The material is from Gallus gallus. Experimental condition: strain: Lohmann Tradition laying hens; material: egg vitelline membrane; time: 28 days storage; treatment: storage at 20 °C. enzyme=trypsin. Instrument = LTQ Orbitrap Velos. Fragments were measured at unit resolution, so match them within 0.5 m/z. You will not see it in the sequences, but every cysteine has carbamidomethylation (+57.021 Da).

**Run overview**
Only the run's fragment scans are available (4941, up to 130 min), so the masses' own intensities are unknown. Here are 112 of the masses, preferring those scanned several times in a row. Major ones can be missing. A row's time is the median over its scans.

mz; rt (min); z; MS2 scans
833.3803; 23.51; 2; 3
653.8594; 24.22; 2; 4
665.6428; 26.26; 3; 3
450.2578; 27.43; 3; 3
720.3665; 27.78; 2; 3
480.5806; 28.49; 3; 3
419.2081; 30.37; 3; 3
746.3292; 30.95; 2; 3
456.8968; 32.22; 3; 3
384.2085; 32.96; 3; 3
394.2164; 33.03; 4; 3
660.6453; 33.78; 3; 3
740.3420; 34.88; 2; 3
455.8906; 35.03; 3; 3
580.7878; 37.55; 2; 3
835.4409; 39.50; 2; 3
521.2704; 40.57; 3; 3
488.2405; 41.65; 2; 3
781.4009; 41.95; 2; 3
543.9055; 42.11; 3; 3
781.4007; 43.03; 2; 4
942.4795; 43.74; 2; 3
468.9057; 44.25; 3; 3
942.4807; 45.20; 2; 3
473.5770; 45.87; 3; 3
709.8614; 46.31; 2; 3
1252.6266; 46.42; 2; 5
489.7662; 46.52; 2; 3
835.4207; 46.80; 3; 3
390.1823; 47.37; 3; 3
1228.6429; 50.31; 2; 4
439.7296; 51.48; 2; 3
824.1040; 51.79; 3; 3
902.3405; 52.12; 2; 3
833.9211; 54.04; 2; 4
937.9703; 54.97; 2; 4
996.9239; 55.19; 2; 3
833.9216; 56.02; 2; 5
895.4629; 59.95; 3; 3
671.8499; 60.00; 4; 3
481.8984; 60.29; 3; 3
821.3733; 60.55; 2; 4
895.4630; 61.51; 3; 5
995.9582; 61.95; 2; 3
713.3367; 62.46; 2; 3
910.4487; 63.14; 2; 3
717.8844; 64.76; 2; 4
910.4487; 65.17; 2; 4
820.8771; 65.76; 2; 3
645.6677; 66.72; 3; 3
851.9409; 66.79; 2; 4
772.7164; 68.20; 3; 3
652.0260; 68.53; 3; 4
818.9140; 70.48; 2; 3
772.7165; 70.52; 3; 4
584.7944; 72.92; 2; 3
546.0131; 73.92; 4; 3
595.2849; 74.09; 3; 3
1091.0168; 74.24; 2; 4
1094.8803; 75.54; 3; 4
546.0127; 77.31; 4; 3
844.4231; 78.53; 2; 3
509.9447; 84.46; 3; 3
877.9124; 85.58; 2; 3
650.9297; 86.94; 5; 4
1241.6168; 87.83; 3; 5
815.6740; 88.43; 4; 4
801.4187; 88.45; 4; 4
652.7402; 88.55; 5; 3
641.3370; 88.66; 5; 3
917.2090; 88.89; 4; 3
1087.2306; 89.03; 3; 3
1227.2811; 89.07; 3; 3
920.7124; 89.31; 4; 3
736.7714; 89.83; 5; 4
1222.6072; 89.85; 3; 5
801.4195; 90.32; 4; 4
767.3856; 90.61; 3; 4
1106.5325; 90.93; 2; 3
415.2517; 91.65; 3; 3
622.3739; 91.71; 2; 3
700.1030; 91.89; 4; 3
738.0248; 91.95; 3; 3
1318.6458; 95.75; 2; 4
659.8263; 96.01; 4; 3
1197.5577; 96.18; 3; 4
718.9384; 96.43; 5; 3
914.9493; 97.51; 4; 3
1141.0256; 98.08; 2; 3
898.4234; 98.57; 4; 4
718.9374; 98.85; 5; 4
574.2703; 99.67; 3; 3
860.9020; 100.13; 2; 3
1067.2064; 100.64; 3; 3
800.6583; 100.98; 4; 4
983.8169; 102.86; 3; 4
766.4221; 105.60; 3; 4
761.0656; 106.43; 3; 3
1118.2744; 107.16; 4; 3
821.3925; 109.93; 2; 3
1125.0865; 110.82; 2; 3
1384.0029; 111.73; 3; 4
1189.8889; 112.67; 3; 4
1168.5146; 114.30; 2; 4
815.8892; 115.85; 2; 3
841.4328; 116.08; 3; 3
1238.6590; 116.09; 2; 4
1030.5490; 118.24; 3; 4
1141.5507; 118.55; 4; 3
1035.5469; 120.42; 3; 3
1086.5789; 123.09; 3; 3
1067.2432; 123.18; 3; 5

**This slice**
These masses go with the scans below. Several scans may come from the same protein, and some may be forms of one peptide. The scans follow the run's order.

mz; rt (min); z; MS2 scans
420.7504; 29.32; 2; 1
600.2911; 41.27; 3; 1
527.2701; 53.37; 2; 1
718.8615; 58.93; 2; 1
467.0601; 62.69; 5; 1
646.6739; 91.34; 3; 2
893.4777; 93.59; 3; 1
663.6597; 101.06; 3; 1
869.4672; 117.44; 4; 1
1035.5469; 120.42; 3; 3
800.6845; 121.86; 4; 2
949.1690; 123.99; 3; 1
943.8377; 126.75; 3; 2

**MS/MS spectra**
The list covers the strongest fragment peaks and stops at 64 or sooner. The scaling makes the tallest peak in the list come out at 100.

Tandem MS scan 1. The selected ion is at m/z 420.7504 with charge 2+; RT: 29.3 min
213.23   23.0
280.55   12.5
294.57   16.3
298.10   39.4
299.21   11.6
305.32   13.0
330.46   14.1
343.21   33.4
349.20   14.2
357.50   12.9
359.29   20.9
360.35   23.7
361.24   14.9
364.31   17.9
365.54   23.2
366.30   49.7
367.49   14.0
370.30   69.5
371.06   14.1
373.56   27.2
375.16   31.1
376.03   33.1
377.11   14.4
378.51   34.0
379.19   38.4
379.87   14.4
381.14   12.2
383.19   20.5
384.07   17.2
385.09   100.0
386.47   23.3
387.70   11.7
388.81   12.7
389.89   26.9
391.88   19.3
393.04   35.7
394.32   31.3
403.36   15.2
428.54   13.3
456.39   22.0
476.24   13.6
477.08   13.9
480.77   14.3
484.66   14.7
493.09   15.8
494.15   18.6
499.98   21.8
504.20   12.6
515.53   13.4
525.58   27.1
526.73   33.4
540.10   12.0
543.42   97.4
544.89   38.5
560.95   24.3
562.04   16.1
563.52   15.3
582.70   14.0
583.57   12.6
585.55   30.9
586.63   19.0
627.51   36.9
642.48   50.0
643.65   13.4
Sequences that fit:
* TPVSLPAR, probability 98%
From: Ovocleidin-116 (F1NSM7)
Peak assignments:
213.23   23.0 [?]
280.55   12.5 [?]
294.57   16.3 [?]
298.10   39.4 [b3]
299.21   11.6 [?]
305.32   13.0 [?]
330.46   14.1 [?]
343.21   33.4 [y3]
349.20   14.2 [?]
357.50   12.9 [?]
359.29   20.9 [?]
360.35   23.7 [?]
361.24   14.9 [?]
364.31   17.9 [?]
365.54   23.2 [?]
366.30   49.7 [?]
367.49   14.0 [?]
370.30   69.5 [y7++]
371.06   14.1 [?]
373.56   27.2 [?]
375.16   31.1 [?]
376.03   33.1 [?]
377.11   14.4 [?]
378.51   34.0 [?]
379.19   38.4 [?]
379.87   14.4 [?]
381.14   12.2 [?]
383.19   20.5 [?]
384.07   17.2 [?]
385.09   100.0 [b4]
386.47   23.3 [?]
387.70   11.7 [?]
388.81   12.7 [?]
389.89   26.9 [?]
391.88   19.3 [?]
393.04   35.7 [?]
394.32   31.3 [?]
403.36   15.2 [?]
428.54   13.3 [?]
456.39   22.0 [y4]
476.24   13.6 [?]
477.08   13.9 [?]
480.77   14.3 [?]
484.66   14.7 [?]
493.09   15.8 [?]
494.15   18.6 [?]
499.98   21.8 [?]
504.20   12.6 [?]
515.53   13.4 [?]
525.58   27.1 [?]
526.73   33.4 [?]
540.10   12.0 [?]
543.42   97.4 [y5]
544.89   38.5 [?]
560.95   24.3 [?]
562.04   16.1 [?]
563.52   15.3 [?]
582.70   14.0 [?]
583.57   12.6 [?]
585.55   30.9 [?]
586.63   19.0 [?]
627.51   36.9 [?]
642.48   50.0 [y6]
643.65   13.4 [y6 isotope]

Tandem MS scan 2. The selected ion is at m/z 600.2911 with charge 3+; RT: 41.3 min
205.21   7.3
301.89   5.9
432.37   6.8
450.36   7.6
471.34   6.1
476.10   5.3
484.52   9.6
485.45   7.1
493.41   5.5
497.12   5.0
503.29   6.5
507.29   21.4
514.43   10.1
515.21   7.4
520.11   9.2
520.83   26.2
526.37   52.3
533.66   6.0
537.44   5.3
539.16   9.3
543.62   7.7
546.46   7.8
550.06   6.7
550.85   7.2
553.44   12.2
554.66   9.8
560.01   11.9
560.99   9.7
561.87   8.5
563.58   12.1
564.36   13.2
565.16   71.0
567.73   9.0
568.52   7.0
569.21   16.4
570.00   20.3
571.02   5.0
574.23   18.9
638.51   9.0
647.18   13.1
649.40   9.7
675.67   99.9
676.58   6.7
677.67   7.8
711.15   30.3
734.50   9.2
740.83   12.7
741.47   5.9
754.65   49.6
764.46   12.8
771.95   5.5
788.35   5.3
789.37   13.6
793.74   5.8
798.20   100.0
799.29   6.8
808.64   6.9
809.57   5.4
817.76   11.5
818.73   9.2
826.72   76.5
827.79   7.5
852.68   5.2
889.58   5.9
Sequences that fit:
* FGSSAGLWTKDAAGSSEK, probability 99%
From: Olfactomedin-like protein 3 (OLFML3, Q25C36)
Peak assignments:
205.21   7.3 [b2]
301.89   5.9 [?]
432.37   6.8 [?]
450.36   7.6 [?]
471.34   6.1 [?]
476.10   5.3 [?]
484.52   9.6 [?]
485.45   7.1 [?]
493.41   5.5 [?]
497.12   5.0 [?]
503.29   6.5 [?]
507.29   21.4 [y5 or b6]
514.43   10.1 [?]
515.21   7.4 [?]
520.11   9.2 [?]
520.83   26.2 [?]
526.37   52.3 [?]
533.66   6.0 [?]
537.44   5.3 [?]
539.16   9.3 [?]
543.62   7.7 [?]
546.46   7.8 [?]
550.06   6.7 [?]
550.85   7.2 [?]
553.44   12.2 [?]
554.66   9.8 [?]
560.01   11.9 [?]
560.99   9.7 [?]
561.87   8.5 [?]
563.58   12.1 [?]
564.36   13.2 [?]
565.16   71.0 [?]
567.73   9.0 [?]
568.52   7.0 [?]
569.21   16.4 [?]
570.00   20.3 [?]
571.02   5.0 [?]
574.23   18.9 [?]
638.51   9.0 [?]
647.18   13.1 [y12++ or b13++]
649.40   9.7 [y7]
675.67   99.9 [y13++ or b14++]
676.58   6.7 [?]
677.67   7.8 [?]
711.15   30.3 [y14++]
734.50   9.2 [?]
740.83   12.7 [?]
741.47   5.9 [?]
754.65   49.6 [y15++]
764.46   12.8 [y8]
771.95   5.5 [?]
788.35   5.3 [?]
789.37   13.6 [?]
793.74   5.8 [?]
798.20   100.0 [y16++]
799.29   6.8 [?]
808.64   6.9 [?]
809.57   5.4 [?]
817.76   11.5 [?]
818.73   9.2 [?]
826.72   76.5 [y17++]
827.79   7.5 [?]
852.68   5.2 [?]
889.58   5.9 [?]

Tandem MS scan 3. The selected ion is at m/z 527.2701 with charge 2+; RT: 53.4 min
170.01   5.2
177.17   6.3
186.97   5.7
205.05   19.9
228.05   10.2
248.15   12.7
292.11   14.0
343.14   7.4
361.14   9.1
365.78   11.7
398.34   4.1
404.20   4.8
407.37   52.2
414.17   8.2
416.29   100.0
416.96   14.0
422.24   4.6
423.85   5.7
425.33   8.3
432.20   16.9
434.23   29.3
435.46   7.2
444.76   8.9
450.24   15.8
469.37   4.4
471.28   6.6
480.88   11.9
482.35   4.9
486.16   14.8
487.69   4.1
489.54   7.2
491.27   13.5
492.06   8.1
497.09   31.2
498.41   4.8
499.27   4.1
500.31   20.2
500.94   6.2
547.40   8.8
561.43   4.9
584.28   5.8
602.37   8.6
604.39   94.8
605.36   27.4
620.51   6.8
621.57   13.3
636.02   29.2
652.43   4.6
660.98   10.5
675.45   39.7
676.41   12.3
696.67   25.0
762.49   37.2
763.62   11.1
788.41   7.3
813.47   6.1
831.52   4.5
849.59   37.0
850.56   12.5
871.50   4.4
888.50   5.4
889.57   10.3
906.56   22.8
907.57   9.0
Sequences that fit:
* FGSSAGLWTK, probability 99%
From: Olfactomedin-like protein 3 (OLFML3, Q25C36)
Peak assignments:
170.01   5.2 [?]
177.17   6.3 [a2]
186.97   5.7 [?]
205.05   19.9 [b2]
228.05   10.2 [?]
248.15   12.7 [y2]
292.11   14.0 [b3]
343.14   7.4 [?]
361.14   9.1 [b4-H2O]
365.78   11.7 [?]
398.34   4.1 [?]
404.20   4.8 [?]
407.37   52.2 [?]
414.17   8.2 [?]
416.29   100.0 [y3-H2O or y8-H2O++]
416.96   14.0 [?]
422.24   4.6 [a5]
423.85   5.7 [?]
425.33   8.3 [y8++]
432.20   16.9 [b5-H2O]
434.23   29.3 [y3]
435.46   7.2 [?]
444.76   8.9 [?]
450.24   15.8 [b5]
469.37   4.4 [?]
471.28   6.6 [?]
480.88   11.9 [?]
482.35   4.9 [?]
486.16   14.8 [?]
487.69   4.1 [?]
489.54   7.2 [?]
491.27   13.5 [?]
492.06   8.1 [?]
497.09   31.2 [?]
498.41   4.8 [?]
499.27   4.1 [?]
500.31   20.2 [?]
500.94   6.2 [?]
547.40   8.8 [y4]
561.43   4.9 [?]
584.28   5.8 [?]
602.37   8.6 [b7-H2O]
604.39   94.8 [y5]
605.36   27.4 [y5 isotope]
620.51   6.8 [?]
621.57   13.3 [?]
636.02   29.2 [?]
652.43   4.6 [?]
660.98   10.5 [?]
675.45   39.7 [y6]
676.41   12.3 [y6 isotope]
696.67   25.0 [?]
762.49   37.2 [y7]
763.62   11.1 [y7 isotope]
788.41   7.3 [b8-H2O]
813.47   6.1 [?]
831.52   4.5 [y8-H2O]
849.59   37.0 [y8]
850.56   12.5 [y8 isotope]
871.50   4.4 [?]
888.50   5.4 [y9-H2O]
889.57   10.3 [?]
906.56   22.8 [y9]
907.57   9.0 [y9 isotope]

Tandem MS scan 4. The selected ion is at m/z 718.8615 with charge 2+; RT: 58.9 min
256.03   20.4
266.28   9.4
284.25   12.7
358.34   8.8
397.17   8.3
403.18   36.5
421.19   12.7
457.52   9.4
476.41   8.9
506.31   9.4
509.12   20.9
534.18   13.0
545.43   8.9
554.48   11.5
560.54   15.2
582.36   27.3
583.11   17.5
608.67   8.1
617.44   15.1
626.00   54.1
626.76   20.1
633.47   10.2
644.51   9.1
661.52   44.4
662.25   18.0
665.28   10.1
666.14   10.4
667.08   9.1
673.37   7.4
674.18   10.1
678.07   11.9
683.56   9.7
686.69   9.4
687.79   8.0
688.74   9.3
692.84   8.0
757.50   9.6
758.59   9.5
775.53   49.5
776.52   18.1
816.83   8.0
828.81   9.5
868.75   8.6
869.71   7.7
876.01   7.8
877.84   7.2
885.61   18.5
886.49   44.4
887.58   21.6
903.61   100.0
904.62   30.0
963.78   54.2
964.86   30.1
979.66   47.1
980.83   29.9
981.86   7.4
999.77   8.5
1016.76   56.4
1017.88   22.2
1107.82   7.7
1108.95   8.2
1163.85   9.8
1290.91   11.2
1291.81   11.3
Sequences that fit:
* DASFIQNTYLHK, probability 99%
From: Vitellogenin-2 (VTG2, P02845)
Peak assignments:
256.03   20.4 [?]
266.28   9.4 [y2-H2O]
284.25   12.7 [y2]
358.34   8.8 [?]
397.17   8.3 [y3]
403.18   36.5 [b4-H2O]
421.19   12.7 [b4]
457.52   9.4 [?]
476.41   8.9 [?]
506.31   9.4 [a5]
509.12   20.9 [y8++]
534.18   13.0 [b5]
545.43   8.9 [?]
554.48   11.5 [?]
560.54   15.2 [y4]
582.36   27.3 [y9++]
583.11   17.5 [?]
608.67   8.1 [?]
617.44   15.1 [?]
626.00   54.1 [y10++]
626.76   20.1 [?]
633.47   10.2 [?]
644.51   9.1 [b6-H2O or y5-NH3]
661.52   44.4 [y5]
662.25   18.0 [?]
665.28   10.1 [?]
666.14   10.4 [?]
667.08   9.1 [?]
673.37   7.4 [?]
674.18   10.1 [?]
678.07   11.9 [?]
683.56   9.7 [?]
686.69   9.4 [?]
687.79   8.0 [?]
688.74   9.3 [?]
692.84   8.0 [?]
757.50   9.6 [y6-H2O]
758.59   9.5 [?]
775.53   49.5 [y6]
776.52   18.1 [?]
816.83   8.0 [?]
828.81   9.5 [?]
868.75   8.6 [?]
869.71   7.7 [?]
876.01   7.8 [?]
877.84   7.2 [?]
885.61   18.5 [y7-H2O]
886.49   44.4 [?]
887.58   21.6 [?]
903.61   100.0 [y7]
904.62   30.0 [y7 isotope]
963.78   54.2 [?]
964.86   30.1 [?]
979.66   47.1 [?]
980.83   29.9 [?]
981.86   7.4 [?]
999.77   8.5 [?]
1016.76   56.4 [y8]
1017.88   22.2 [y8 isotope]
1107.82   7.7 [?]
1108.95   8.2 [?]
1163.85   9.8 [y9]
1290.91   11.2 [b11]
1291.81   11.3 [b11 isotope]

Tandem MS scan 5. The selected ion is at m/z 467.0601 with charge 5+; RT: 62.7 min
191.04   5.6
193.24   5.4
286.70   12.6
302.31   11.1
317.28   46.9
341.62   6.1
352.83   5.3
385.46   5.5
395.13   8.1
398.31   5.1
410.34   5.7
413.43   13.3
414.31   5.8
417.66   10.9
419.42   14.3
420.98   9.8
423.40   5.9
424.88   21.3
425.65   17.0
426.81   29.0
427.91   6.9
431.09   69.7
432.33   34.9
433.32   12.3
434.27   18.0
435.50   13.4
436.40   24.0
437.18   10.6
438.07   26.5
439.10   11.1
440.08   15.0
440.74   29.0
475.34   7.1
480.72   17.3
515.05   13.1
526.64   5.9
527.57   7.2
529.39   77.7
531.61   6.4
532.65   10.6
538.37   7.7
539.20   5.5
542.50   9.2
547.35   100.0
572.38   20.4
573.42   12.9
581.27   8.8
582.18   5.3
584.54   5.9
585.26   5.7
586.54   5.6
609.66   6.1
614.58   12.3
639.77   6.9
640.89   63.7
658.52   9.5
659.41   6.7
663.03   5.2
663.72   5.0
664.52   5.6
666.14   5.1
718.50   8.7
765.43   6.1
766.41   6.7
Sequences that fit:
* FAGHPAAQVKLEWPKVPSNVR, probability 40%
From: Vitellogenin-2 (VTG2, P02845), if the peptide is right
Peak assignments:
191.04   5.6 [a2]
193.24   5.4 [?]
286.70   12.6 [y5++]
302.31   11.1 [?]
317.28   46.9 [?]
341.62   6.1 [?]
352.83   5.3 [?]
385.46   5.5 [?]
395.13   8.1 [b4-H2O]
398.31   5.1 [?]
410.34   5.7 [?]
413.43   13.3 [?]
414.31   5.8 [?]
417.66   10.9 [?]
419.42   14.3 [?]
420.98   9.8 [?]
423.40   5.9 [?]
424.88   21.3 [?]
425.65   17.0 [?]
426.81   29.0 [?]
427.91   6.9 [?]
431.09   69.7 [?]
432.33   34.9 [?]
433.32   12.3 [?]
434.27   18.0 [?]
435.50   13.4 [?]
436.40   24.0 [?]
437.18   10.6 [?]
438.07   26.5 [?]
439.10   11.1 [?]
440.08   15.0 [?]
440.74   29.0 [?]
475.34   7.1 [y4]
480.72   17.3 [?]
515.05   13.1 [?]
526.64   5.9 [?]
527.57   7.2 [?]
529.39   77.7 [?]
531.61   6.4 [?]
532.65   10.6 [?]
538.37   7.7 [?]
539.20   5.5 [?]
542.50   9.2 [?]
547.35   100.0 [?]
572.38   20.4 [y5]
573.42   12.9 [?]
581.27   8.8 [b6]
582.18   5.3 [?]
584.54   5.9 [?]
585.26   5.7 [?]
586.54   5.6 [?]
609.66   6.1 [?]
614.58   12.3 [?]
639.77   6.9 [?]
640.89   63.7 [?]
658.52   9.5 [?]
659.41   6.7 [?]
663.03   5.2 [y11++]
663.72   5.0 [?]
664.52   5.6 [?]
666.14   5.1 [?]
718.50   8.7 [?]
765.43   6.1 [?]
766.41   6.7 [?]

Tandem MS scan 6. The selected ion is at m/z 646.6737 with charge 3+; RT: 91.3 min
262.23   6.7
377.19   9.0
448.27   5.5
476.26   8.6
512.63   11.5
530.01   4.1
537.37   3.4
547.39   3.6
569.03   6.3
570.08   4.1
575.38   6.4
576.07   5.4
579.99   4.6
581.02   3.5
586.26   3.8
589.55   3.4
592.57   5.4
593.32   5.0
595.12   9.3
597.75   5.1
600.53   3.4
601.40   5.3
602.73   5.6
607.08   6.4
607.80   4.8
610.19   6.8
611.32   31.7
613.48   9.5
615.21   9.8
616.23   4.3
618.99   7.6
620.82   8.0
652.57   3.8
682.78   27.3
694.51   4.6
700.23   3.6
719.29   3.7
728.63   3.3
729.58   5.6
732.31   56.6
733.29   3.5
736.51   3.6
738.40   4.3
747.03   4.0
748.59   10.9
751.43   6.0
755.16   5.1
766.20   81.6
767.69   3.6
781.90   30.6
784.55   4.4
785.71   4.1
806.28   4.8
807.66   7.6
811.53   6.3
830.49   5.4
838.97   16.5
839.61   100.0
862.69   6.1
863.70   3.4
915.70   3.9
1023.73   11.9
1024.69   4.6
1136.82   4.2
Sequences that fit:
* TCDVVVKLPDM[+15.9949]ILYQK, probability 99%
From: a variant or close relative of Vitellogenin-2 (VTG2, P02845)
Peak assignments:
262.23   6.7 [b2]
377.19   9.0 [b3]
448.27   5.5 [?]
476.26   8.6 [b4]
512.63   11.5 [y8++]
530.01   4.1 [?]
537.37   3.4 [?]
547.39   3.6 [?]
569.03   6.3 [y9++]
570.08   4.1 [?]
575.38   6.4 [b5]
576.07   5.4 [?]
579.99   4.6 [?]
581.02   3.5 [?]
586.26   3.8 [?]
589.55   3.4 [?]
592.57   5.4 [?]
593.32   5.0 [?]
595.12   9.3 [?]
597.75   5.1 [?]
600.53   3.4 [?]
601.40   5.3 [?]
602.73   5.6 [?]
607.08   6.4 [?]
607.80   4.8 [?]
610.19   6.8 [?]
611.32   31.7 [?]
613.48   9.5 [y15+++]
615.21   9.8 [?]
616.23   4.3 [?]
618.99   7.6 [?]
620.82   8.0 [?]
652.57   3.8 [?]
682.78   27.3 [y11++]
694.51   4.6 [b12++]
700.23   3.6 [?]
719.29   3.7 [?]
728.63   3.3 [?]
729.58   5.6 [?]
732.31   56.6 [y12++]
733.29   3.5 [?]
736.51   3.6 [?]
738.40   4.3 [?]
747.03   4.0 [?]
748.59   10.9 [?]
751.43   6.0 [?]
755.16   5.1 [?]
766.20   81.6 [?]
767.69   3.6 [?]
781.90   30.6 [y13++]
784.55   4.4 [b7-H2O]
785.71   4.1 [?]
806.28   4.8 [?]
807.66   7.6 [?]
811.53   6.3 [y6]
830.49   5.4 [?]
838.97   16.5 [y14++]
839.61   100.0 [?]
862.69   6.1 [?]
863.70   3.4 [?]
915.70   3.9 [b8]
1023.73   11.9 [y8]
1024.69   4.6 [y8 isotope]
1136.82   4.2 [y9]

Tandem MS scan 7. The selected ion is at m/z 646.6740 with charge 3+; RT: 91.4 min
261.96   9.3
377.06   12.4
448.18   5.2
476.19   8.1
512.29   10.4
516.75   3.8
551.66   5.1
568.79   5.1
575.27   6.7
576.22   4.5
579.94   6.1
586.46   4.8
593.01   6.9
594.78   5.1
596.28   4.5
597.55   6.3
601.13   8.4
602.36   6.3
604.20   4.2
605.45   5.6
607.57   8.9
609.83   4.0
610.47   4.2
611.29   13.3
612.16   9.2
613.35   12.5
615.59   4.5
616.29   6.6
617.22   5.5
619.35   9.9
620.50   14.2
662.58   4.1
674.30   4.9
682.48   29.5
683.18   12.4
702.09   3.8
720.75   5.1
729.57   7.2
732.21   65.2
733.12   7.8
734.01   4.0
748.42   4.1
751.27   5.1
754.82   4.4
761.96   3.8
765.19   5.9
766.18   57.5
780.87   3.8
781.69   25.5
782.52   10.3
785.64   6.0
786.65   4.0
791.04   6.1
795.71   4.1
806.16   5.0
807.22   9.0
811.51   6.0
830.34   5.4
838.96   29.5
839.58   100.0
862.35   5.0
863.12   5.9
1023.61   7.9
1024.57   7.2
The same precursor as scan 6 and at about the same time. The peaks in common include that scan's y8, y8++, y9++, y11++, y12++, y13++, y14++ and y15+++.
Sequences that fit:
* TCDVVVKLPDM[+15.9949]ILYQK, probability 99%
From: a variant or close relative of Vitellogenin-2 (VTG2, P02845)
Peak assignments:
261.96   9.3 [b2]
377.06   12.4 [b3]
448.18   5.2 [?]
476.19   8.1 [b4]
512.29   10.4 [y8++]
516.75   3.8 [?]
551.66   5.1 [?]
568.79   5.1 [y9++]
575.27   6.7 [b5]
576.22   4.5 [?]
579.94   6.1 [?]
586.46   4.8 [?]
593.01   6.9 [?]
594.78   5.1 [?]
596.28   4.5 [?]
597.55   6.3 [?]
601.13   8.4 [?]
602.36   6.3 [?]
604.20   4.2 [?]
605.45   5.6 [?]
607.57   8.9 [?]
609.83   4.0 [?]
610.47   4.2 [?]
611.29   13.3 [?]
612.16   9.2 [?]
613.35   12.5 [y15+++]
615.59   4.5 [?]
616.29   6.6 [?]
617.22   5.5 [?]
619.35   9.9 [?]
620.50   14.2 [?]
662.58   4.1 [?]
674.30   4.9 [b6]
682.48   29.5 [y11++]
683.18   12.4 [?]
702.09   3.8 [?]
720.75   5.1 [?]
729.57   7.2 [?]
732.21   65.2 [y12++]
733.12   7.8 [?]
734.01   4.0 [?]
748.42   4.1 [?]
751.27   5.1 [?]
754.82   4.4 [?]
761.96   3.8 [?]
765.19   5.9 [?]
766.18   57.5 [?]
780.87   3.8 [?]
781.69   25.5 [y13++]
782.52   10.3 [?]
785.64   6.0 [?]
786.65   4.0 [?]
791.04   6.1 [?]
795.71   4.1 [?]
806.16   5.0 [?]
807.22   9.0 [?]
811.51   6.0 [y6]
830.34   5.4 [?]
838.96   29.5 [y14++]
839.58   100.0 [?]
862.35   5.0 [?]
863.12   5.9 [?]
1023.61   7.9 [y8]
1024.57   7.2 [?]

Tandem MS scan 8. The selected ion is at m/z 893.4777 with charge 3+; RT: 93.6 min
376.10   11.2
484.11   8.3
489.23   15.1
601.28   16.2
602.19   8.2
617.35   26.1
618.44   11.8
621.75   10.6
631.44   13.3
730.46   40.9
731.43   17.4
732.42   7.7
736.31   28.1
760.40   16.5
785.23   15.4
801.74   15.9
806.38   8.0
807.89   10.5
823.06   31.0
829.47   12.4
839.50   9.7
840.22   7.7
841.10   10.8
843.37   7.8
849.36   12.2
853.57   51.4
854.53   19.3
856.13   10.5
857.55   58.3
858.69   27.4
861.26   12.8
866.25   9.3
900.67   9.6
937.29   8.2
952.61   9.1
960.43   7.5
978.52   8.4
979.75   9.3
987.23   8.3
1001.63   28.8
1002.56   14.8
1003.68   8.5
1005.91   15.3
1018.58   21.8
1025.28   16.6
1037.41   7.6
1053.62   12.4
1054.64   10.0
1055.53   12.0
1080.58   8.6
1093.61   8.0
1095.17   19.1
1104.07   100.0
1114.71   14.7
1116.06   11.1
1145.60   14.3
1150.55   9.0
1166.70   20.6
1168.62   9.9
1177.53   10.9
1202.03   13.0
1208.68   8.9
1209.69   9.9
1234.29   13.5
Sequences that fit:
* IVLM[+15.9949]PVHTDADIDKIQLEIQAGSR, probability 99%
From: Vitellogenin-2 (VTG2, P02845)
Peak assignments:
376.10   11.2 [?]
484.11   8.3 [?]
489.23   15.1 [?]
601.28   16.2 [?]
602.19   8.2 [?]
617.35   26.1 [?]
618.44   11.8 [?]
621.75   10.6 [?]
631.44   13.3 [y6]
730.46   40.9 [?]
731.43   17.4 [?]
732.42   7.7 [?]
736.31   28.1 [y13++ or y20+++]
760.40   16.5 [y7]
785.23   15.4 [?]
801.74   15.9 [?]
806.38   8.0 [b7]
807.89   10.5 [?]
823.06   31.0 [y22+++]
829.47   12.4 [?]
839.50   9.7 [b15++]
840.22   7.7 [?]
841.10   10.8 [?]
843.37   7.8 [?]
849.36   12.2 [?]
853.57   51.4 [?]
854.53   19.3 [?]
856.13   10.5 [?]
857.55   58.3 [?]
858.69   27.4 [?]
861.26   12.8 [?]
866.25   9.3 [?]
900.67   9.6 [?]
937.29   8.2 [y17++]
952.61   9.1 [?]
960.43   7.5 [b17++]
978.52   8.4 [?]
979.75   9.3 [?]
987.23   8.3 [?]
1001.63   28.8 [y9]
1002.56   14.8 [y9 isotope]
1003.68   8.5 [?]
1005.91   15.3 [y18++]
1018.58   21.8 [?]
1025.28   16.6 [?]
1037.41   7.6 [?]
1053.62   12.4 [?]
1054.64   10.0 [?]
1055.53   12.0 [?]
1080.58   8.6 [?]
1093.61   8.0 [b10]
1095.17   19.1 [?]
1104.07   100.0 [y20++]
1114.71   14.7 [y10]
1116.06   11.1 [?]
1145.60   14.3 [?]
1150.55   9.0 [?]
1166.70   20.6 [?]
1168.62   9.9 [?]
1177.53   10.9 [y21++]
1202.03   13.0 [?]
1208.68   8.9 [b11]
1209.69   9.9 [?]
1234.29   13.5 [?]

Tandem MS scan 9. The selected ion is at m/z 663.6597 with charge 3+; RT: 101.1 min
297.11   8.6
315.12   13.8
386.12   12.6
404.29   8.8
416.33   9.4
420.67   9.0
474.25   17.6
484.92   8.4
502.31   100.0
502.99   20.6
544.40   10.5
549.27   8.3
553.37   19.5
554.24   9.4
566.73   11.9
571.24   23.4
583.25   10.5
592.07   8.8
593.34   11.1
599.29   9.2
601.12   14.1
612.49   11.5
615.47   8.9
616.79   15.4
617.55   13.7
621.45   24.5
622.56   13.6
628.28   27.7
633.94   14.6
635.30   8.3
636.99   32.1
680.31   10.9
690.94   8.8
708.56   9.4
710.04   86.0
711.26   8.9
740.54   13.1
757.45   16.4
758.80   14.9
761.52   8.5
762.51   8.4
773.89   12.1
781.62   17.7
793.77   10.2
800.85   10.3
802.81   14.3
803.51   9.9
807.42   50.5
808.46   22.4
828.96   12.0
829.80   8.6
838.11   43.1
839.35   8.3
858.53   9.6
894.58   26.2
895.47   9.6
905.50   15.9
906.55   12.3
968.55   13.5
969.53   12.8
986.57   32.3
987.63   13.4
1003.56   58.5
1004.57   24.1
Sequences that fit:
* NSIAGQWTQPVWM[+15.9949]GELR, probability 99%
From: Vitellogenin-2 (VTG2, P02845)
Peak assignments:
297.11   8.6 [?]
315.12   13.8 [b3]
386.12   12.6 [b4]
404.29   8.8 [?]
416.33   9.4 [?]
420.67   9.0 [?]
474.25   17.6 [y4]
484.92   8.4 [?]
502.31   100.0 [y8++]
502.99   20.6 [?]
544.40   10.5 [?]
549.27   8.3 [?]
553.37   19.5 [?]
554.24   9.4 [?]
566.73   11.9 [?]
571.24   23.4 [b6]
583.25   10.5 [?]
592.07   8.8 [b11++]
593.34   11.1 [?]
599.29   9.2 [?]
601.12   14.1 [?]
612.49   11.5 [?]
615.47   8.9 [?]
616.79   15.4 [y10++]
617.55   13.7 [?]
621.45   24.5 [y5]
622.56   13.6 [?]
628.28   27.7 [?]
633.94   14.6 [?]
635.30   8.3 [?]
636.99   32.1 [?]
680.31   10.9 [?]
690.94   8.8 [?]
708.56   9.4 [?]
710.04   86.0 [y11++]
711.26   8.9 [?]
740.54   13.1 [?]
757.45   16.4 [b7]
758.80   14.9 [?]
761.52   8.5 [?]
762.51   8.4 [?]
773.89   12.1 [y12++]
781.62   17.7 [?]
793.77   10.2 [?]
800.85   10.3 [?]
802.81   14.3 [?]
803.51   9.9 [?]
807.42   50.5 [y6]
808.46   22.4 [y6 isotope]
828.96   12.0 [?]
829.80   8.6 [?]
838.11   43.1 [y14++]
839.35   8.3 [?]
858.53   9.6 [b8]
894.58   26.2 [y15++]
895.47   9.6 [?]
905.50   15.9 [?]
906.55   12.3 [?]
968.55   13.5 [?]
969.53   12.8 [?]
986.57   32.3 [b9]
987.63   13.4 [b9 isotope]
1003.56   58.5 [y8]
1004.57   24.1 [y8 isotope]

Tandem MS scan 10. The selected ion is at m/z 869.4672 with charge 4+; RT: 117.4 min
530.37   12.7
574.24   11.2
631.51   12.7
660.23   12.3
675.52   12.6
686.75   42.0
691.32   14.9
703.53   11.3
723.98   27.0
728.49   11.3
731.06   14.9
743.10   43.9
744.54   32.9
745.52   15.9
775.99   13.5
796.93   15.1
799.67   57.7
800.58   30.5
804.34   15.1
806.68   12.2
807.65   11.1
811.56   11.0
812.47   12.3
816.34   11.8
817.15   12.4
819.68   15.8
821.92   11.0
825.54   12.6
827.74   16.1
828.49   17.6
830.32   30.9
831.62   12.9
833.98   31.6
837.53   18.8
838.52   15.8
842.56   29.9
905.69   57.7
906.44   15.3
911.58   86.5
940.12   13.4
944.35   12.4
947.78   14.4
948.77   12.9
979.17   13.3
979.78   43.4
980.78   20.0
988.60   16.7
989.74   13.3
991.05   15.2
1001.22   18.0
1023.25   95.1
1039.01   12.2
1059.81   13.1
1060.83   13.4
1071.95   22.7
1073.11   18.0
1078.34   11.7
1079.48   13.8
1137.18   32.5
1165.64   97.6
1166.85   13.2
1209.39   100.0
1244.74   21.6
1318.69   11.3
Sequences that fit:
* MKILELPYASGDLSM[+15.9949]LVLLPDEVSGLERIEK, probability 90%
From: Ovalbumin-related protein Y (SERPINB14B, P01014)
Peak assignments:
530.37   12.7 [b9++]
574.24   11.2 [?]
631.51   12.7 [?]
660.23   12.3 [?]
675.52   12.6 [?]
686.75   42.0 [?]
691.32   14.9 [?]
703.53   11.3 [?]
723.98   27.0 [?]
728.49   11.3 [b6]
731.06   14.9 [?]
743.10   43.9 [y13++]
744.54   32.9 [?]
745.52   15.9 [?]
775.99   13.5 [?]
796.93   15.1 [?]
799.67   57.7 [y14++]
800.58   30.5 [?]
804.34   15.1 [?]
806.68   12.2 [?]
807.65   11.1 [?]
811.56   11.0 [?]
812.47   12.3 [?]
816.34   11.8 [?]
817.15   12.4 [?]
819.68   15.8 [?]
821.92   11.0 [?]
825.54   12.6 [b7]
827.74   16.1 [?]
828.49   17.6 [?]
830.32   30.9 [?]
831.62   12.9 [?]
833.98   31.6 [?]
837.53   18.8 [?]
838.52   15.8 [?]
842.56   29.9 [?]
905.69   57.7 [y16++]
906.44   15.3 [?]
911.58   86.5 [?]
940.12   13.4 [?]
944.35   12.4 [?]
947.78   14.4 [?]
948.77   12.9 [?]
979.17   13.3 [y17++]
979.78   43.4 [?]
980.78   20.0 [?]
988.60   16.7 [b8]
989.74   13.3 [b8 isotope]
991.05   15.2 [?]
1001.22   18.0 [?]
1023.25   95.1 [?]
1039.01   12.2 [?]
1059.81   13.1 [?]
1060.83   13.4 [?]
1071.95   22.7 [?]
1073.11   18.0 [?]
1078.34   11.7 [?]
1079.48   13.8 [y19++]
1137.18   32.5 [?]
1165.64   97.6 [?]
1166.85   13.2 [?]
1209.39   100.0 [?]
1244.74   21.6 [?]
1318.69   11.3 [b12]

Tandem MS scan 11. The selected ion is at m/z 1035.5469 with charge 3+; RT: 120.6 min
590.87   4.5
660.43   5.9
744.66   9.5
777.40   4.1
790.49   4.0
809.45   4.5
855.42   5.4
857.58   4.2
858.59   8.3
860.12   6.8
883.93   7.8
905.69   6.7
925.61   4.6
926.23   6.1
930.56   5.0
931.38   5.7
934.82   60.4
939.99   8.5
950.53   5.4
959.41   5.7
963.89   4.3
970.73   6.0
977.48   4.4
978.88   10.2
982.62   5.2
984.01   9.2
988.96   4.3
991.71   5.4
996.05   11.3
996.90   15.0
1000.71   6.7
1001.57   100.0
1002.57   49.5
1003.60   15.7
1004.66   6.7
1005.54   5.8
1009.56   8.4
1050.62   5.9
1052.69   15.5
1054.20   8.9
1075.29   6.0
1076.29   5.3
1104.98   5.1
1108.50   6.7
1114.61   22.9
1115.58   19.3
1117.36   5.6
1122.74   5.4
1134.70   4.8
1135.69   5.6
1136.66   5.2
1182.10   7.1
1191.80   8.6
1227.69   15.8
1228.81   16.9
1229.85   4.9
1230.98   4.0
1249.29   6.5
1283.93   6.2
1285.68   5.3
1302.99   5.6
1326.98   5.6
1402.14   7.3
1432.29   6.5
Sequences that fit:
* M[+15.9949]KILELPYASGDLSMLVLLPDEVSGLER, probability 25%
* MKILELP[+15.9949]YASGDLSMLVLLPDEVSGLER, probability 5%
From: Ovalbumin-related protein Y (SERPINB14B, P01014), if the peptide is right
Peak assignments, assuming the first:
590.87   4.5 [?]
660.43   5.9 [y6]
744.66   9.5 [?]
777.40   4.1 [?]
790.49   4.0 [?]
809.45   4.5 [?]
855.42   5.4 [?]
857.58   4.2 [?]
858.59   8.3 [?]
860.12   6.8 [?]
883.93   7.8 [?]
905.69   6.7 [?]
925.61   4.6 [?]
926.23   6.1 [?]
930.56   5.0 [?]
931.38   5.7 [?]
934.82   60.4 [y17-H2O++ or b26+++]
939.99   8.5 [b17++]
950.53   5.4 [?]
959.41   5.7 [?]
963.89   4.3 [?]
970.73   6.0 [?]
977.48   4.4 [?]
978.88   10.2 [?]
982.62   5.2 [?]
984.01   9.2 [?]
988.96   4.3 [?]
991.71   5.4 [?]
996.05   11.3 [b18++]
996.90   15.0 [?]
1000.71   6.7 [?]
1001.57   100.0 [y9]
1002.57   49.5 [y9 isotope]
1003.60   15.7 [?]
1004.66   6.7 [?]
1005.54   5.8 [?]
1009.56   8.4 [?]
1050.62   5.9 [?]
1052.69   15.5 [b19++]
1054.20   8.9 [?]
1075.29   6.0 [?]
1076.29   5.3 [?]
1104.98   5.1 [?]
1108.50   6.7 [?]
1114.61   22.9 [y10]
1115.58   19.3 [y10 isotope]
1117.36   5.6 [?]
1122.74   5.4 [?]
1134.70   4.8 [a10]
1135.69   5.6 [?]
1136.66   5.2 [?]
1182.10   7.1 [?]
1191.80   8.6 [a11]
1227.69   15.8 [y11]
1228.81   16.9 [y23-H2O++]
1229.85   4.9 [?]
1230.98   4.0 [?]
1249.29   6.5 [?]
1283.93   6.2 [?]
1285.68   5.3 [?]
1302.99   5.6 [?]
1326.98   5.6 [?]
1402.14   7.3 [?]
1432.29   6.5 [?]

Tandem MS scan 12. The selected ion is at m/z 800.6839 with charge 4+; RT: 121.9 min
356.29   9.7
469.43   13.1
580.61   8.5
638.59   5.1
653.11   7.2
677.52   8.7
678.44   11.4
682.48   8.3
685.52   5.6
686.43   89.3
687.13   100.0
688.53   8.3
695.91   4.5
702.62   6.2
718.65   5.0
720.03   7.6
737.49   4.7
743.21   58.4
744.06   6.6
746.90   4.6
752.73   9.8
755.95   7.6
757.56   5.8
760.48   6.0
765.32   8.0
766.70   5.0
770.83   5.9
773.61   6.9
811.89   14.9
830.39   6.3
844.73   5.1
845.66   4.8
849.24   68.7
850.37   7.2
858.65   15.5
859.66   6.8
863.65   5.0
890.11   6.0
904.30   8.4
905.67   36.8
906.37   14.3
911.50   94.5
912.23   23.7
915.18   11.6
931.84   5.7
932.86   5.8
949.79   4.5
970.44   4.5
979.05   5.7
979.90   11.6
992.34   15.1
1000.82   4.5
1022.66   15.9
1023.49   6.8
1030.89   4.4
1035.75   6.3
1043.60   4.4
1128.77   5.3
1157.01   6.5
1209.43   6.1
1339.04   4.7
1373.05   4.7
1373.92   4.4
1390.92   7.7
Sequences that fit:
* ILELPYASGDLSMLVLLPDEVSGLERIEK, probability 90%
From: Ovalbumin-related protein Y (SERPINB14B, P01014)
Peak assignments:
356.29   9.7 [b3]
469.43   13.1 [b4]
580.61   8.5 [y10++]
638.59   5.1 [?]
653.11   7.2 [?]
677.52   8.7 [?]
678.44   11.4 [?]
682.48   8.3 [?]
685.52   5.6 [?]
686.43   89.3 [y12++]
687.13   100.0 [?]
688.53   8.3 [?]
695.91   4.5 [?]
702.62   6.2 [?]
718.65   5.0 [?]
720.03   7.6 [?]
737.49   4.7 [?]
743.21   58.4 [y13++]
744.06   6.6 [?]
746.90   4.6 [?]
752.73   9.8 [b14++]
755.95   7.6 [?]
757.56   5.8 [?]
760.48   6.0 [?]
765.32   8.0 [?]
766.70   5.0 [?]
770.83   5.9 [?]
773.61   6.9 [?]
811.89   14.9 [?]
830.39   6.3 [?]
844.73   5.1 [y7]
845.66   4.8 [?]
849.24   68.7 [y15++]
850.37   7.2 [?]
858.65   15.5 [b16++]
859.66   6.8 [?]
863.65   5.0 [?]
890.11   6.0 [?]
904.30   8.4 [?]
905.67   36.8 [y16++]
906.37   14.3 [?]
911.50   94.5 [y25+++]
912.23   23.7 [?]
915.18   11.6 [b17++]
931.84   5.7 [?]
932.86   5.8 [?]
949.79   4.5 [?]
970.44   4.5 [?]
979.05   5.7 [?]
979.90   11.6 [?]
992.34   15.1 [y27+++]
1000.82   4.5 [?]
1022.66   15.9 [?]
1023.49   6.8 [?]
1030.89   4.4 [?]
1035.75   6.3 [?]
1043.60   4.4 [?]
1128.77   5.3 [y20++]
1157.01   6.5 [?]
1209.43   6.1 [?]
1339.04   4.7 [?]
1373.05   4.7 [?]
1373.92   4.4 [?]
1390.92   7.7 [b13]

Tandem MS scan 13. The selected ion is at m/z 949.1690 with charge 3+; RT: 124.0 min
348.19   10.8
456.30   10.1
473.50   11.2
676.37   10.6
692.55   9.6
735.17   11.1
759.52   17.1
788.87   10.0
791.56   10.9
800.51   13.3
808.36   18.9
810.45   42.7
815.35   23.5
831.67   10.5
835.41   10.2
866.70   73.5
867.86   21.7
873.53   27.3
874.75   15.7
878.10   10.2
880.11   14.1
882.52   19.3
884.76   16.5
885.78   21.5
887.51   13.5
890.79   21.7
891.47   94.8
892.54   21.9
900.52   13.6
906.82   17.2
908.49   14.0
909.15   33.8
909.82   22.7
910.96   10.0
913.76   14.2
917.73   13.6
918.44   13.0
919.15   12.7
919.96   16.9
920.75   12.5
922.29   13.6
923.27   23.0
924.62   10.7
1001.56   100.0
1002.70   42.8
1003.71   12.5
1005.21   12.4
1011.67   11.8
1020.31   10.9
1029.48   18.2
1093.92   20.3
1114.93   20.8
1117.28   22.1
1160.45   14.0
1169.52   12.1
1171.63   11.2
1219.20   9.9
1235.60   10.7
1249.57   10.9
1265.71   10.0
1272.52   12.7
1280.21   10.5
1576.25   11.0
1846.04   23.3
Sequences that fit:
* ILELPYASGDLSM[+15.9949]LVLLPDEVSGLER, probability 25%
* ILELP[+15.9949]YASGDLSMLVLLPDEVSGLER, probability 5%
From: Ovalbumin-related protein Y (SERPINB14B, P01014), if the peptide is right
Peak assignments, assuming the first:
348.19   10.8 [?]
456.30   10.1 [y4-H2O]
473.50   11.2 [?]
676.37   10.6 [?]
692.55   9.6 [?]
735.17   11.1 [?]
759.52   17.1 [?]
788.87   10.0 [?]
791.56   10.9 [?]
800.51   13.3 [b7]
808.36   18.9 [?]
810.45   42.7 [?]
815.35   23.5 [?]
831.67   10.5 [?]
835.41   10.2 [?]
866.70   73.5 [b16++]
867.86   21.7 [?]
873.53   27.3 [?]
874.75   15.7 [?]
878.10   10.2 [?]
880.11   14.1 [?]
882.52   19.3 [?]
884.76   16.5 [?]
885.78   21.5 [?]
887.51   13.5 [b8]
890.79   21.7 [?]
891.47   94.8 [?]
892.54   21.9 [?]
900.52   13.6 [?]
906.82   17.2 [?]
908.49   14.0 [?]
909.15   33.8 [?]
909.82   22.7 [?]
910.96   10.0 [?]
913.76   14.2 [?]
917.73   13.6 [?]
918.44   13.0 [?]
919.15   12.7 [?]
919.96   16.9 [?]
920.75   12.5 [?]
922.29   13.6 [?]
923.27   23.0 [b17++]
924.62   10.7 [?]
1001.56   100.0 [y9]
1002.70   42.8 [y9 isotope]
1003.71   12.5 [?]
1005.21   12.4 [?]
1011.67   11.8 [?]
1020.31   10.9 [b19-H2O++]
1029.48   18.2 [b19++]
1093.92   20.3 [b20++]
1114.93   20.8 [?]
1117.28   22.1 [?]
1160.45   14.0 [?]
1169.52   12.1 [?]
1171.63   11.2 [?]
1219.20   9.9 [?]
1235.60   10.7 [?]
1249.57   10.9 [?]
1265.71   10.0 [?]
1272.52   12.7 [?]
1280.21   10.5 [?]
1576.25   11.0 [?]
1846.04   23.3 [?]

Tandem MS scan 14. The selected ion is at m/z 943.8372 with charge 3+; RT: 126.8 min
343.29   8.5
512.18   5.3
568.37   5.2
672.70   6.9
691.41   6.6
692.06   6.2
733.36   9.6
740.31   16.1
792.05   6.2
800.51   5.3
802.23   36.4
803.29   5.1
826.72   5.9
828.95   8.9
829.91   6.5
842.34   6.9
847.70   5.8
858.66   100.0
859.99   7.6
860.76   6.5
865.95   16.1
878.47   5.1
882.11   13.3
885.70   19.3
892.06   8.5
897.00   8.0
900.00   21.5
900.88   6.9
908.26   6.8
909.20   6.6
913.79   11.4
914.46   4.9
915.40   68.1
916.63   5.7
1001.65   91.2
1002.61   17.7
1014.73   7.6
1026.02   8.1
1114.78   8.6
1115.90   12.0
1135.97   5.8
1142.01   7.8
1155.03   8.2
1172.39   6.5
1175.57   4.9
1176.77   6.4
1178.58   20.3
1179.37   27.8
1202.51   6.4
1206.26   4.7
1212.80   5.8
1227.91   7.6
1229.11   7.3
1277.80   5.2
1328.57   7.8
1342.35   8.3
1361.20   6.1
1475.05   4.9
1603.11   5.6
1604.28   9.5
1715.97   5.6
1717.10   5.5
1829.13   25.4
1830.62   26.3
Sequences that fit:
* ILELPYASGDLSMLVLLPDEVSGLER, probability 60%
From: Ovalbumin-related protein Y (SERPINB14B, P01014), if the peptide is right
Peak assignments:
343.29   8.5 [?]
512.18   5.3 [?]
568.37   5.2 [?]
672.70   6.9 [?]
691.41   6.6 [?]
692.06   6.2 [?]
733.36   9.6 [?]
740.31   16.1 [?]
792.05   6.2 [?]
800.51   5.3 [b7]
802.23   36.4 [b15++]
803.29   5.1 [?]
826.72   5.9 [?]
828.95   8.9 [?]
829.91   6.5 [?]
842.34   6.9 [?]
847.70   5.8 [?]
858.66   100.0 [b16++]
859.99   7.6 [?]
860.76   6.5 [?]
865.95   16.1 [?]
878.47   5.1 [?]
882.11   13.3 [?]
885.70   19.3 [?]
892.06   8.5 [?]
897.00   8.0 [?]
900.00   21.5 [?]
900.88   6.9 [?]
908.26   6.8 [?]
909.20   6.6 [?]
913.79   11.4 [?]
914.46   4.9 [?]
915.40   68.1 [b17++]
916.63   5.7 [?]
1001.65   91.2 [y9]
1002.61   17.7 [y9 isotope]
1014.73   7.6 [?]
1026.02   8.1 [?]
1114.78   8.6 [y10]
1115.90   12.0 [?]
1135.97   5.8 [?]
1142.01   7.8 [?]
1155.03   8.2 [?]
1172.39   6.5 [y22-H2O++]
1175.57   4.9 [?]
1176.77   6.4 [?]
1178.58   20.3 [b22++]
1179.37   27.8 [?]
1202.51   6.4 [?]
1206.26   4.7 [?]
1212.80   5.8 [?]
1227.91   7.6 [y11]
1229.11   7.3 [y11 isotope]
1277.80   5.2 [?]
1328.57   7.8 [b25++]
1342.35   8.3 [?]
1361.20   6.1 [?]
1475.05   4.9 [?]
1603.11   5.6 [b15]
1604.28   9.5 [?]
1715.97   5.6 [b16]
1717.10   5.5 [b16 isotope]
1829.13   25.4 [b17]
1830.62   26.3 [?]

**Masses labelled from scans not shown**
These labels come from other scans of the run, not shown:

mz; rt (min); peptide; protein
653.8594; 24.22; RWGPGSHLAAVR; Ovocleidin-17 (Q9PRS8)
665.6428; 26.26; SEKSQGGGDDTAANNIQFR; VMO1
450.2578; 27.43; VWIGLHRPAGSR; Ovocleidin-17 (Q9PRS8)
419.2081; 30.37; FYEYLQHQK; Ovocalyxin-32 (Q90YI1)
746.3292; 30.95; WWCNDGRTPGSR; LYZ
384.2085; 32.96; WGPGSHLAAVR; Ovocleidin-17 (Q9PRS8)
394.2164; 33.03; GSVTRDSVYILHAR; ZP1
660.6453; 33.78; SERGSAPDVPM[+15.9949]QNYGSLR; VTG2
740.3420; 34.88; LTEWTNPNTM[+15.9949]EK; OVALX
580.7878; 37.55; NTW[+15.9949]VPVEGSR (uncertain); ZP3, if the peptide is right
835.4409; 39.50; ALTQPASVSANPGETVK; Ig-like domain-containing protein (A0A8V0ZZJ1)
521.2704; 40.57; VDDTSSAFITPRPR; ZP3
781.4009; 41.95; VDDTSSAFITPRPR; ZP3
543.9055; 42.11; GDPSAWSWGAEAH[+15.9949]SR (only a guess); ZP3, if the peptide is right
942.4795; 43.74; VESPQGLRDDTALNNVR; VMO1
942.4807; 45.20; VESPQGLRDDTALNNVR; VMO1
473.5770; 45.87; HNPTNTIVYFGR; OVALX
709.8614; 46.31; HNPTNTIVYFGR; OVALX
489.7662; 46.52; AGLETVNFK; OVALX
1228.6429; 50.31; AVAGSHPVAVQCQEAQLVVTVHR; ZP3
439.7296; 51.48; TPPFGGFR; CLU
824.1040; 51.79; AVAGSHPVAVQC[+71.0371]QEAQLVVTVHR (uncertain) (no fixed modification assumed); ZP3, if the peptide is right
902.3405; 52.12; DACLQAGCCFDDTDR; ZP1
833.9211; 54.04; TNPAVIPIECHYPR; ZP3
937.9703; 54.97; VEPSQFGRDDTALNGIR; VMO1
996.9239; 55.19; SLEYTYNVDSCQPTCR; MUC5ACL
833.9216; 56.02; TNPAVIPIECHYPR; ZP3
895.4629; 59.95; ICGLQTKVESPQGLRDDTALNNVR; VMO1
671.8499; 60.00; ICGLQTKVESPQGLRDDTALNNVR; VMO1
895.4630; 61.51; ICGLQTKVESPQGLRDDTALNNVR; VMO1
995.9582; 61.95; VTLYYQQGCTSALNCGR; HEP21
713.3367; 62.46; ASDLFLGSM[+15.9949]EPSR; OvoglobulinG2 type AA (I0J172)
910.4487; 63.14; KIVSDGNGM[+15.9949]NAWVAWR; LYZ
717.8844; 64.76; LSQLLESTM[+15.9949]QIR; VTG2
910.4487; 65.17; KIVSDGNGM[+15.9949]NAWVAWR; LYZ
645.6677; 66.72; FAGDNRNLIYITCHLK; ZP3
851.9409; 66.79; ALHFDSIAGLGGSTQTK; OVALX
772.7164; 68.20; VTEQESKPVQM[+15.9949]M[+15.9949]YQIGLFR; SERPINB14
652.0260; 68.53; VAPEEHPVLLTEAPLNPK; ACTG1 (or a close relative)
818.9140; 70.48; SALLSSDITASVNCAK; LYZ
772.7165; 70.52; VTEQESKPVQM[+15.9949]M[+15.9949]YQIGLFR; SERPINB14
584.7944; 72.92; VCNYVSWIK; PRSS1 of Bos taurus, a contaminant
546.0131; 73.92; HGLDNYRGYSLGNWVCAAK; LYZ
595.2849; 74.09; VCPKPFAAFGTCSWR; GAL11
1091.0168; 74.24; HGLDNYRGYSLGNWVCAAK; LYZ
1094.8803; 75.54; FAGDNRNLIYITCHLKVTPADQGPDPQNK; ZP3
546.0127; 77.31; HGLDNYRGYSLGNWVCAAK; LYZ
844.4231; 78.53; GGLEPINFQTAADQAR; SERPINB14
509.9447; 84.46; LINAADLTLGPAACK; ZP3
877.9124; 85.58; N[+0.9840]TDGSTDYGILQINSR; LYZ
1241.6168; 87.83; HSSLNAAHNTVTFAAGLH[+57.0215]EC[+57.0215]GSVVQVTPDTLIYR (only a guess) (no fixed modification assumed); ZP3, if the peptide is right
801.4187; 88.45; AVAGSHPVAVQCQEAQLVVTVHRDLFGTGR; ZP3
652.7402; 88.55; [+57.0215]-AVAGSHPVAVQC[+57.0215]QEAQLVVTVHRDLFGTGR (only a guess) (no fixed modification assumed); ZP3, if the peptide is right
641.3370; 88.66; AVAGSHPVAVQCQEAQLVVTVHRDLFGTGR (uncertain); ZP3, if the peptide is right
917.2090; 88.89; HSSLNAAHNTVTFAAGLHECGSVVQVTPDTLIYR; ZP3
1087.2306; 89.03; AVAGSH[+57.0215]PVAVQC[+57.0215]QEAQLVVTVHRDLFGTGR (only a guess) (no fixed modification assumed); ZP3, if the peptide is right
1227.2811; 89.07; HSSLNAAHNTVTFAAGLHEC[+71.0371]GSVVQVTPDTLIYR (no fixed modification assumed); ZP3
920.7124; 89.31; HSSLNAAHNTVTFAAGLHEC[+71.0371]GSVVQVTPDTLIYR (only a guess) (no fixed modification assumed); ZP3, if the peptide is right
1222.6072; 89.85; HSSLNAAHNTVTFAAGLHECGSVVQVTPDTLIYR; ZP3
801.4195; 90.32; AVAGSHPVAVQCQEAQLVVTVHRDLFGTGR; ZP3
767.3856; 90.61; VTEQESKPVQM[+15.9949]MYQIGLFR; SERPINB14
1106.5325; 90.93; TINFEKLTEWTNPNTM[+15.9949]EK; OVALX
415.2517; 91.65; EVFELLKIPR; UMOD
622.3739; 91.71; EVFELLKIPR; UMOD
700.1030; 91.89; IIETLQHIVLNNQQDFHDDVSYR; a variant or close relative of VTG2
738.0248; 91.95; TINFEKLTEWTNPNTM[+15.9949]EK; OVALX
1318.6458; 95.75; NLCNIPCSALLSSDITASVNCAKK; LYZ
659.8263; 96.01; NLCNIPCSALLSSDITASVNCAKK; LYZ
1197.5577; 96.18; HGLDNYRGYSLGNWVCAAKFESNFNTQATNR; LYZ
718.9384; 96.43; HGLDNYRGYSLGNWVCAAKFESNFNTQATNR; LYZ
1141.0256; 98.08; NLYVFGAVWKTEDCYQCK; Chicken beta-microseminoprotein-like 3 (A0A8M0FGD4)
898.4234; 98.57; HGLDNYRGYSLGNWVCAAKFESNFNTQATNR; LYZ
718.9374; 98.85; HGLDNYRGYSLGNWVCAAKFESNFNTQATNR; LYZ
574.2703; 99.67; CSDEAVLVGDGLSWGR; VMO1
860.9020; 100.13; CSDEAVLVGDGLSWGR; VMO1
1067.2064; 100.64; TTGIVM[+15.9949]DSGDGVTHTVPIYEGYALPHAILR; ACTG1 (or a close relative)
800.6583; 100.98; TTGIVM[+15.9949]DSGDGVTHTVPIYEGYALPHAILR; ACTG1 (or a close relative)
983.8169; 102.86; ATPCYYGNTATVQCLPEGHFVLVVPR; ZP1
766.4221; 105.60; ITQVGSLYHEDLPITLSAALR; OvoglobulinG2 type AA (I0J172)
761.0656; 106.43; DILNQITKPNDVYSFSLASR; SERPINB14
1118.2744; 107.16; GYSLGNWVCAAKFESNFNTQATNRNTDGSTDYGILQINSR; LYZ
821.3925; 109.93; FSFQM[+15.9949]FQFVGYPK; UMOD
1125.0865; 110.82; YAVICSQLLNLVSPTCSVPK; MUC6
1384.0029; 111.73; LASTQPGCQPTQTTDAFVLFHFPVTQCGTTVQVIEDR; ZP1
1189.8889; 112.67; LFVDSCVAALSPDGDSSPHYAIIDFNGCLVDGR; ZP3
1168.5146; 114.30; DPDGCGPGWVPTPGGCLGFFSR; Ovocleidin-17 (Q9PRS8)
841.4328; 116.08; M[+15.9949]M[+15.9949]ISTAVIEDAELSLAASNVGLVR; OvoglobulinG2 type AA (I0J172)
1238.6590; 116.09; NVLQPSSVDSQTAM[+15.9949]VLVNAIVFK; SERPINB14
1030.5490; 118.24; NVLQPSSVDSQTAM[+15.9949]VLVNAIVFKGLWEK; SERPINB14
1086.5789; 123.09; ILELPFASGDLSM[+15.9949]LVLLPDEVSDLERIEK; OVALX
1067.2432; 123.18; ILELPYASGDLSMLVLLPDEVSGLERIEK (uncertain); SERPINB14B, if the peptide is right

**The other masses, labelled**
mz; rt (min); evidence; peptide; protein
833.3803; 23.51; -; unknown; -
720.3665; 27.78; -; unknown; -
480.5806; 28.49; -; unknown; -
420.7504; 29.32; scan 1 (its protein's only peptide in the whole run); TPVSLPAR; Ovocleidin-116 (F1NSM7) (rests on one peptide)
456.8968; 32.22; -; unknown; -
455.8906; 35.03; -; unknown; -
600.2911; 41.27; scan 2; FGSSAGLWTKDAAGSSEK; OLFML3
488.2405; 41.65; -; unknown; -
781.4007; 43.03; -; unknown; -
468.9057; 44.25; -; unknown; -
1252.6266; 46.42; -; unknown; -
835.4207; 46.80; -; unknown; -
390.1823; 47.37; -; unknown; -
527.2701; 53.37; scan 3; FGSSAGLWTK; OLFML3
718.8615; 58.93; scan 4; DASFIQNTYLHK; VTG2
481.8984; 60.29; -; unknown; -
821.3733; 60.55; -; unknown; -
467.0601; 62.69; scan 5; FAGHPAAQVKLEWPKVPSNVR (only a guess); VTG2, if the peptide is right
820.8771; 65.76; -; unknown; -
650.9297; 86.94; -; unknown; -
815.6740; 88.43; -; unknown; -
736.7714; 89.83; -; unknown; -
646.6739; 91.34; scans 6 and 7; TCDVVVKLPDM[+15.9949]ILYQK; a variant or close relative of VTG2
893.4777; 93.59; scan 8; IVLM[+15.9949]PVHTDADIDKIQLEIQAGSR; VTG2
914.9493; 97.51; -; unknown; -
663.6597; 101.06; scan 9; NSIAGQWTQPVWM[+15.9949]GELR; VTG2
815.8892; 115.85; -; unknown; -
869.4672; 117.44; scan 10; MKILELPYASGDLSM[+15.9949]LVLLPDEVSGLERIEK; SERPINB14B
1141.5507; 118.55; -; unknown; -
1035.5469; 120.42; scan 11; M[+15.9949]KILELPYASGDLSMLVLLPDEVSGLER (only a guess); SERPINB14B, if the peptide is right
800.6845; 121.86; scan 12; ILELPYASGDLSMLVLLPDEVSGLERIEK; SERPINB14B
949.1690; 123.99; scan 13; ILELPYASGDLSM[+15.9949]LVLLPDEVSGLER (only a guess); SERPINB14B, if the peptide is right
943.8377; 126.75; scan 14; ILELPYASGDLSMLVLLPDEVSGLER (uncertain); SERPINB14B, if the peptide is right

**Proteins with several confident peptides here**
- Scans 2 and 3: 2 peptides of Olfactomedin-like protein 3 (OLFML3, Q25C36). These scans cover residues 149-166 of its 392 residues.
- Scans 4, 6, 7, 8 and 9: 4 peptides of Vitellogenin-2 (VTG2, P02845) or of its close relatives. Scan 5 may belong here too.
- Scans 10 and 12: 2 peptides of Ovalbumin-related protein Y (SERPINB14B, P01014). These scans cover residues 228-258 of its 388 residues. Scans 11, 13 and 14 may belong here too.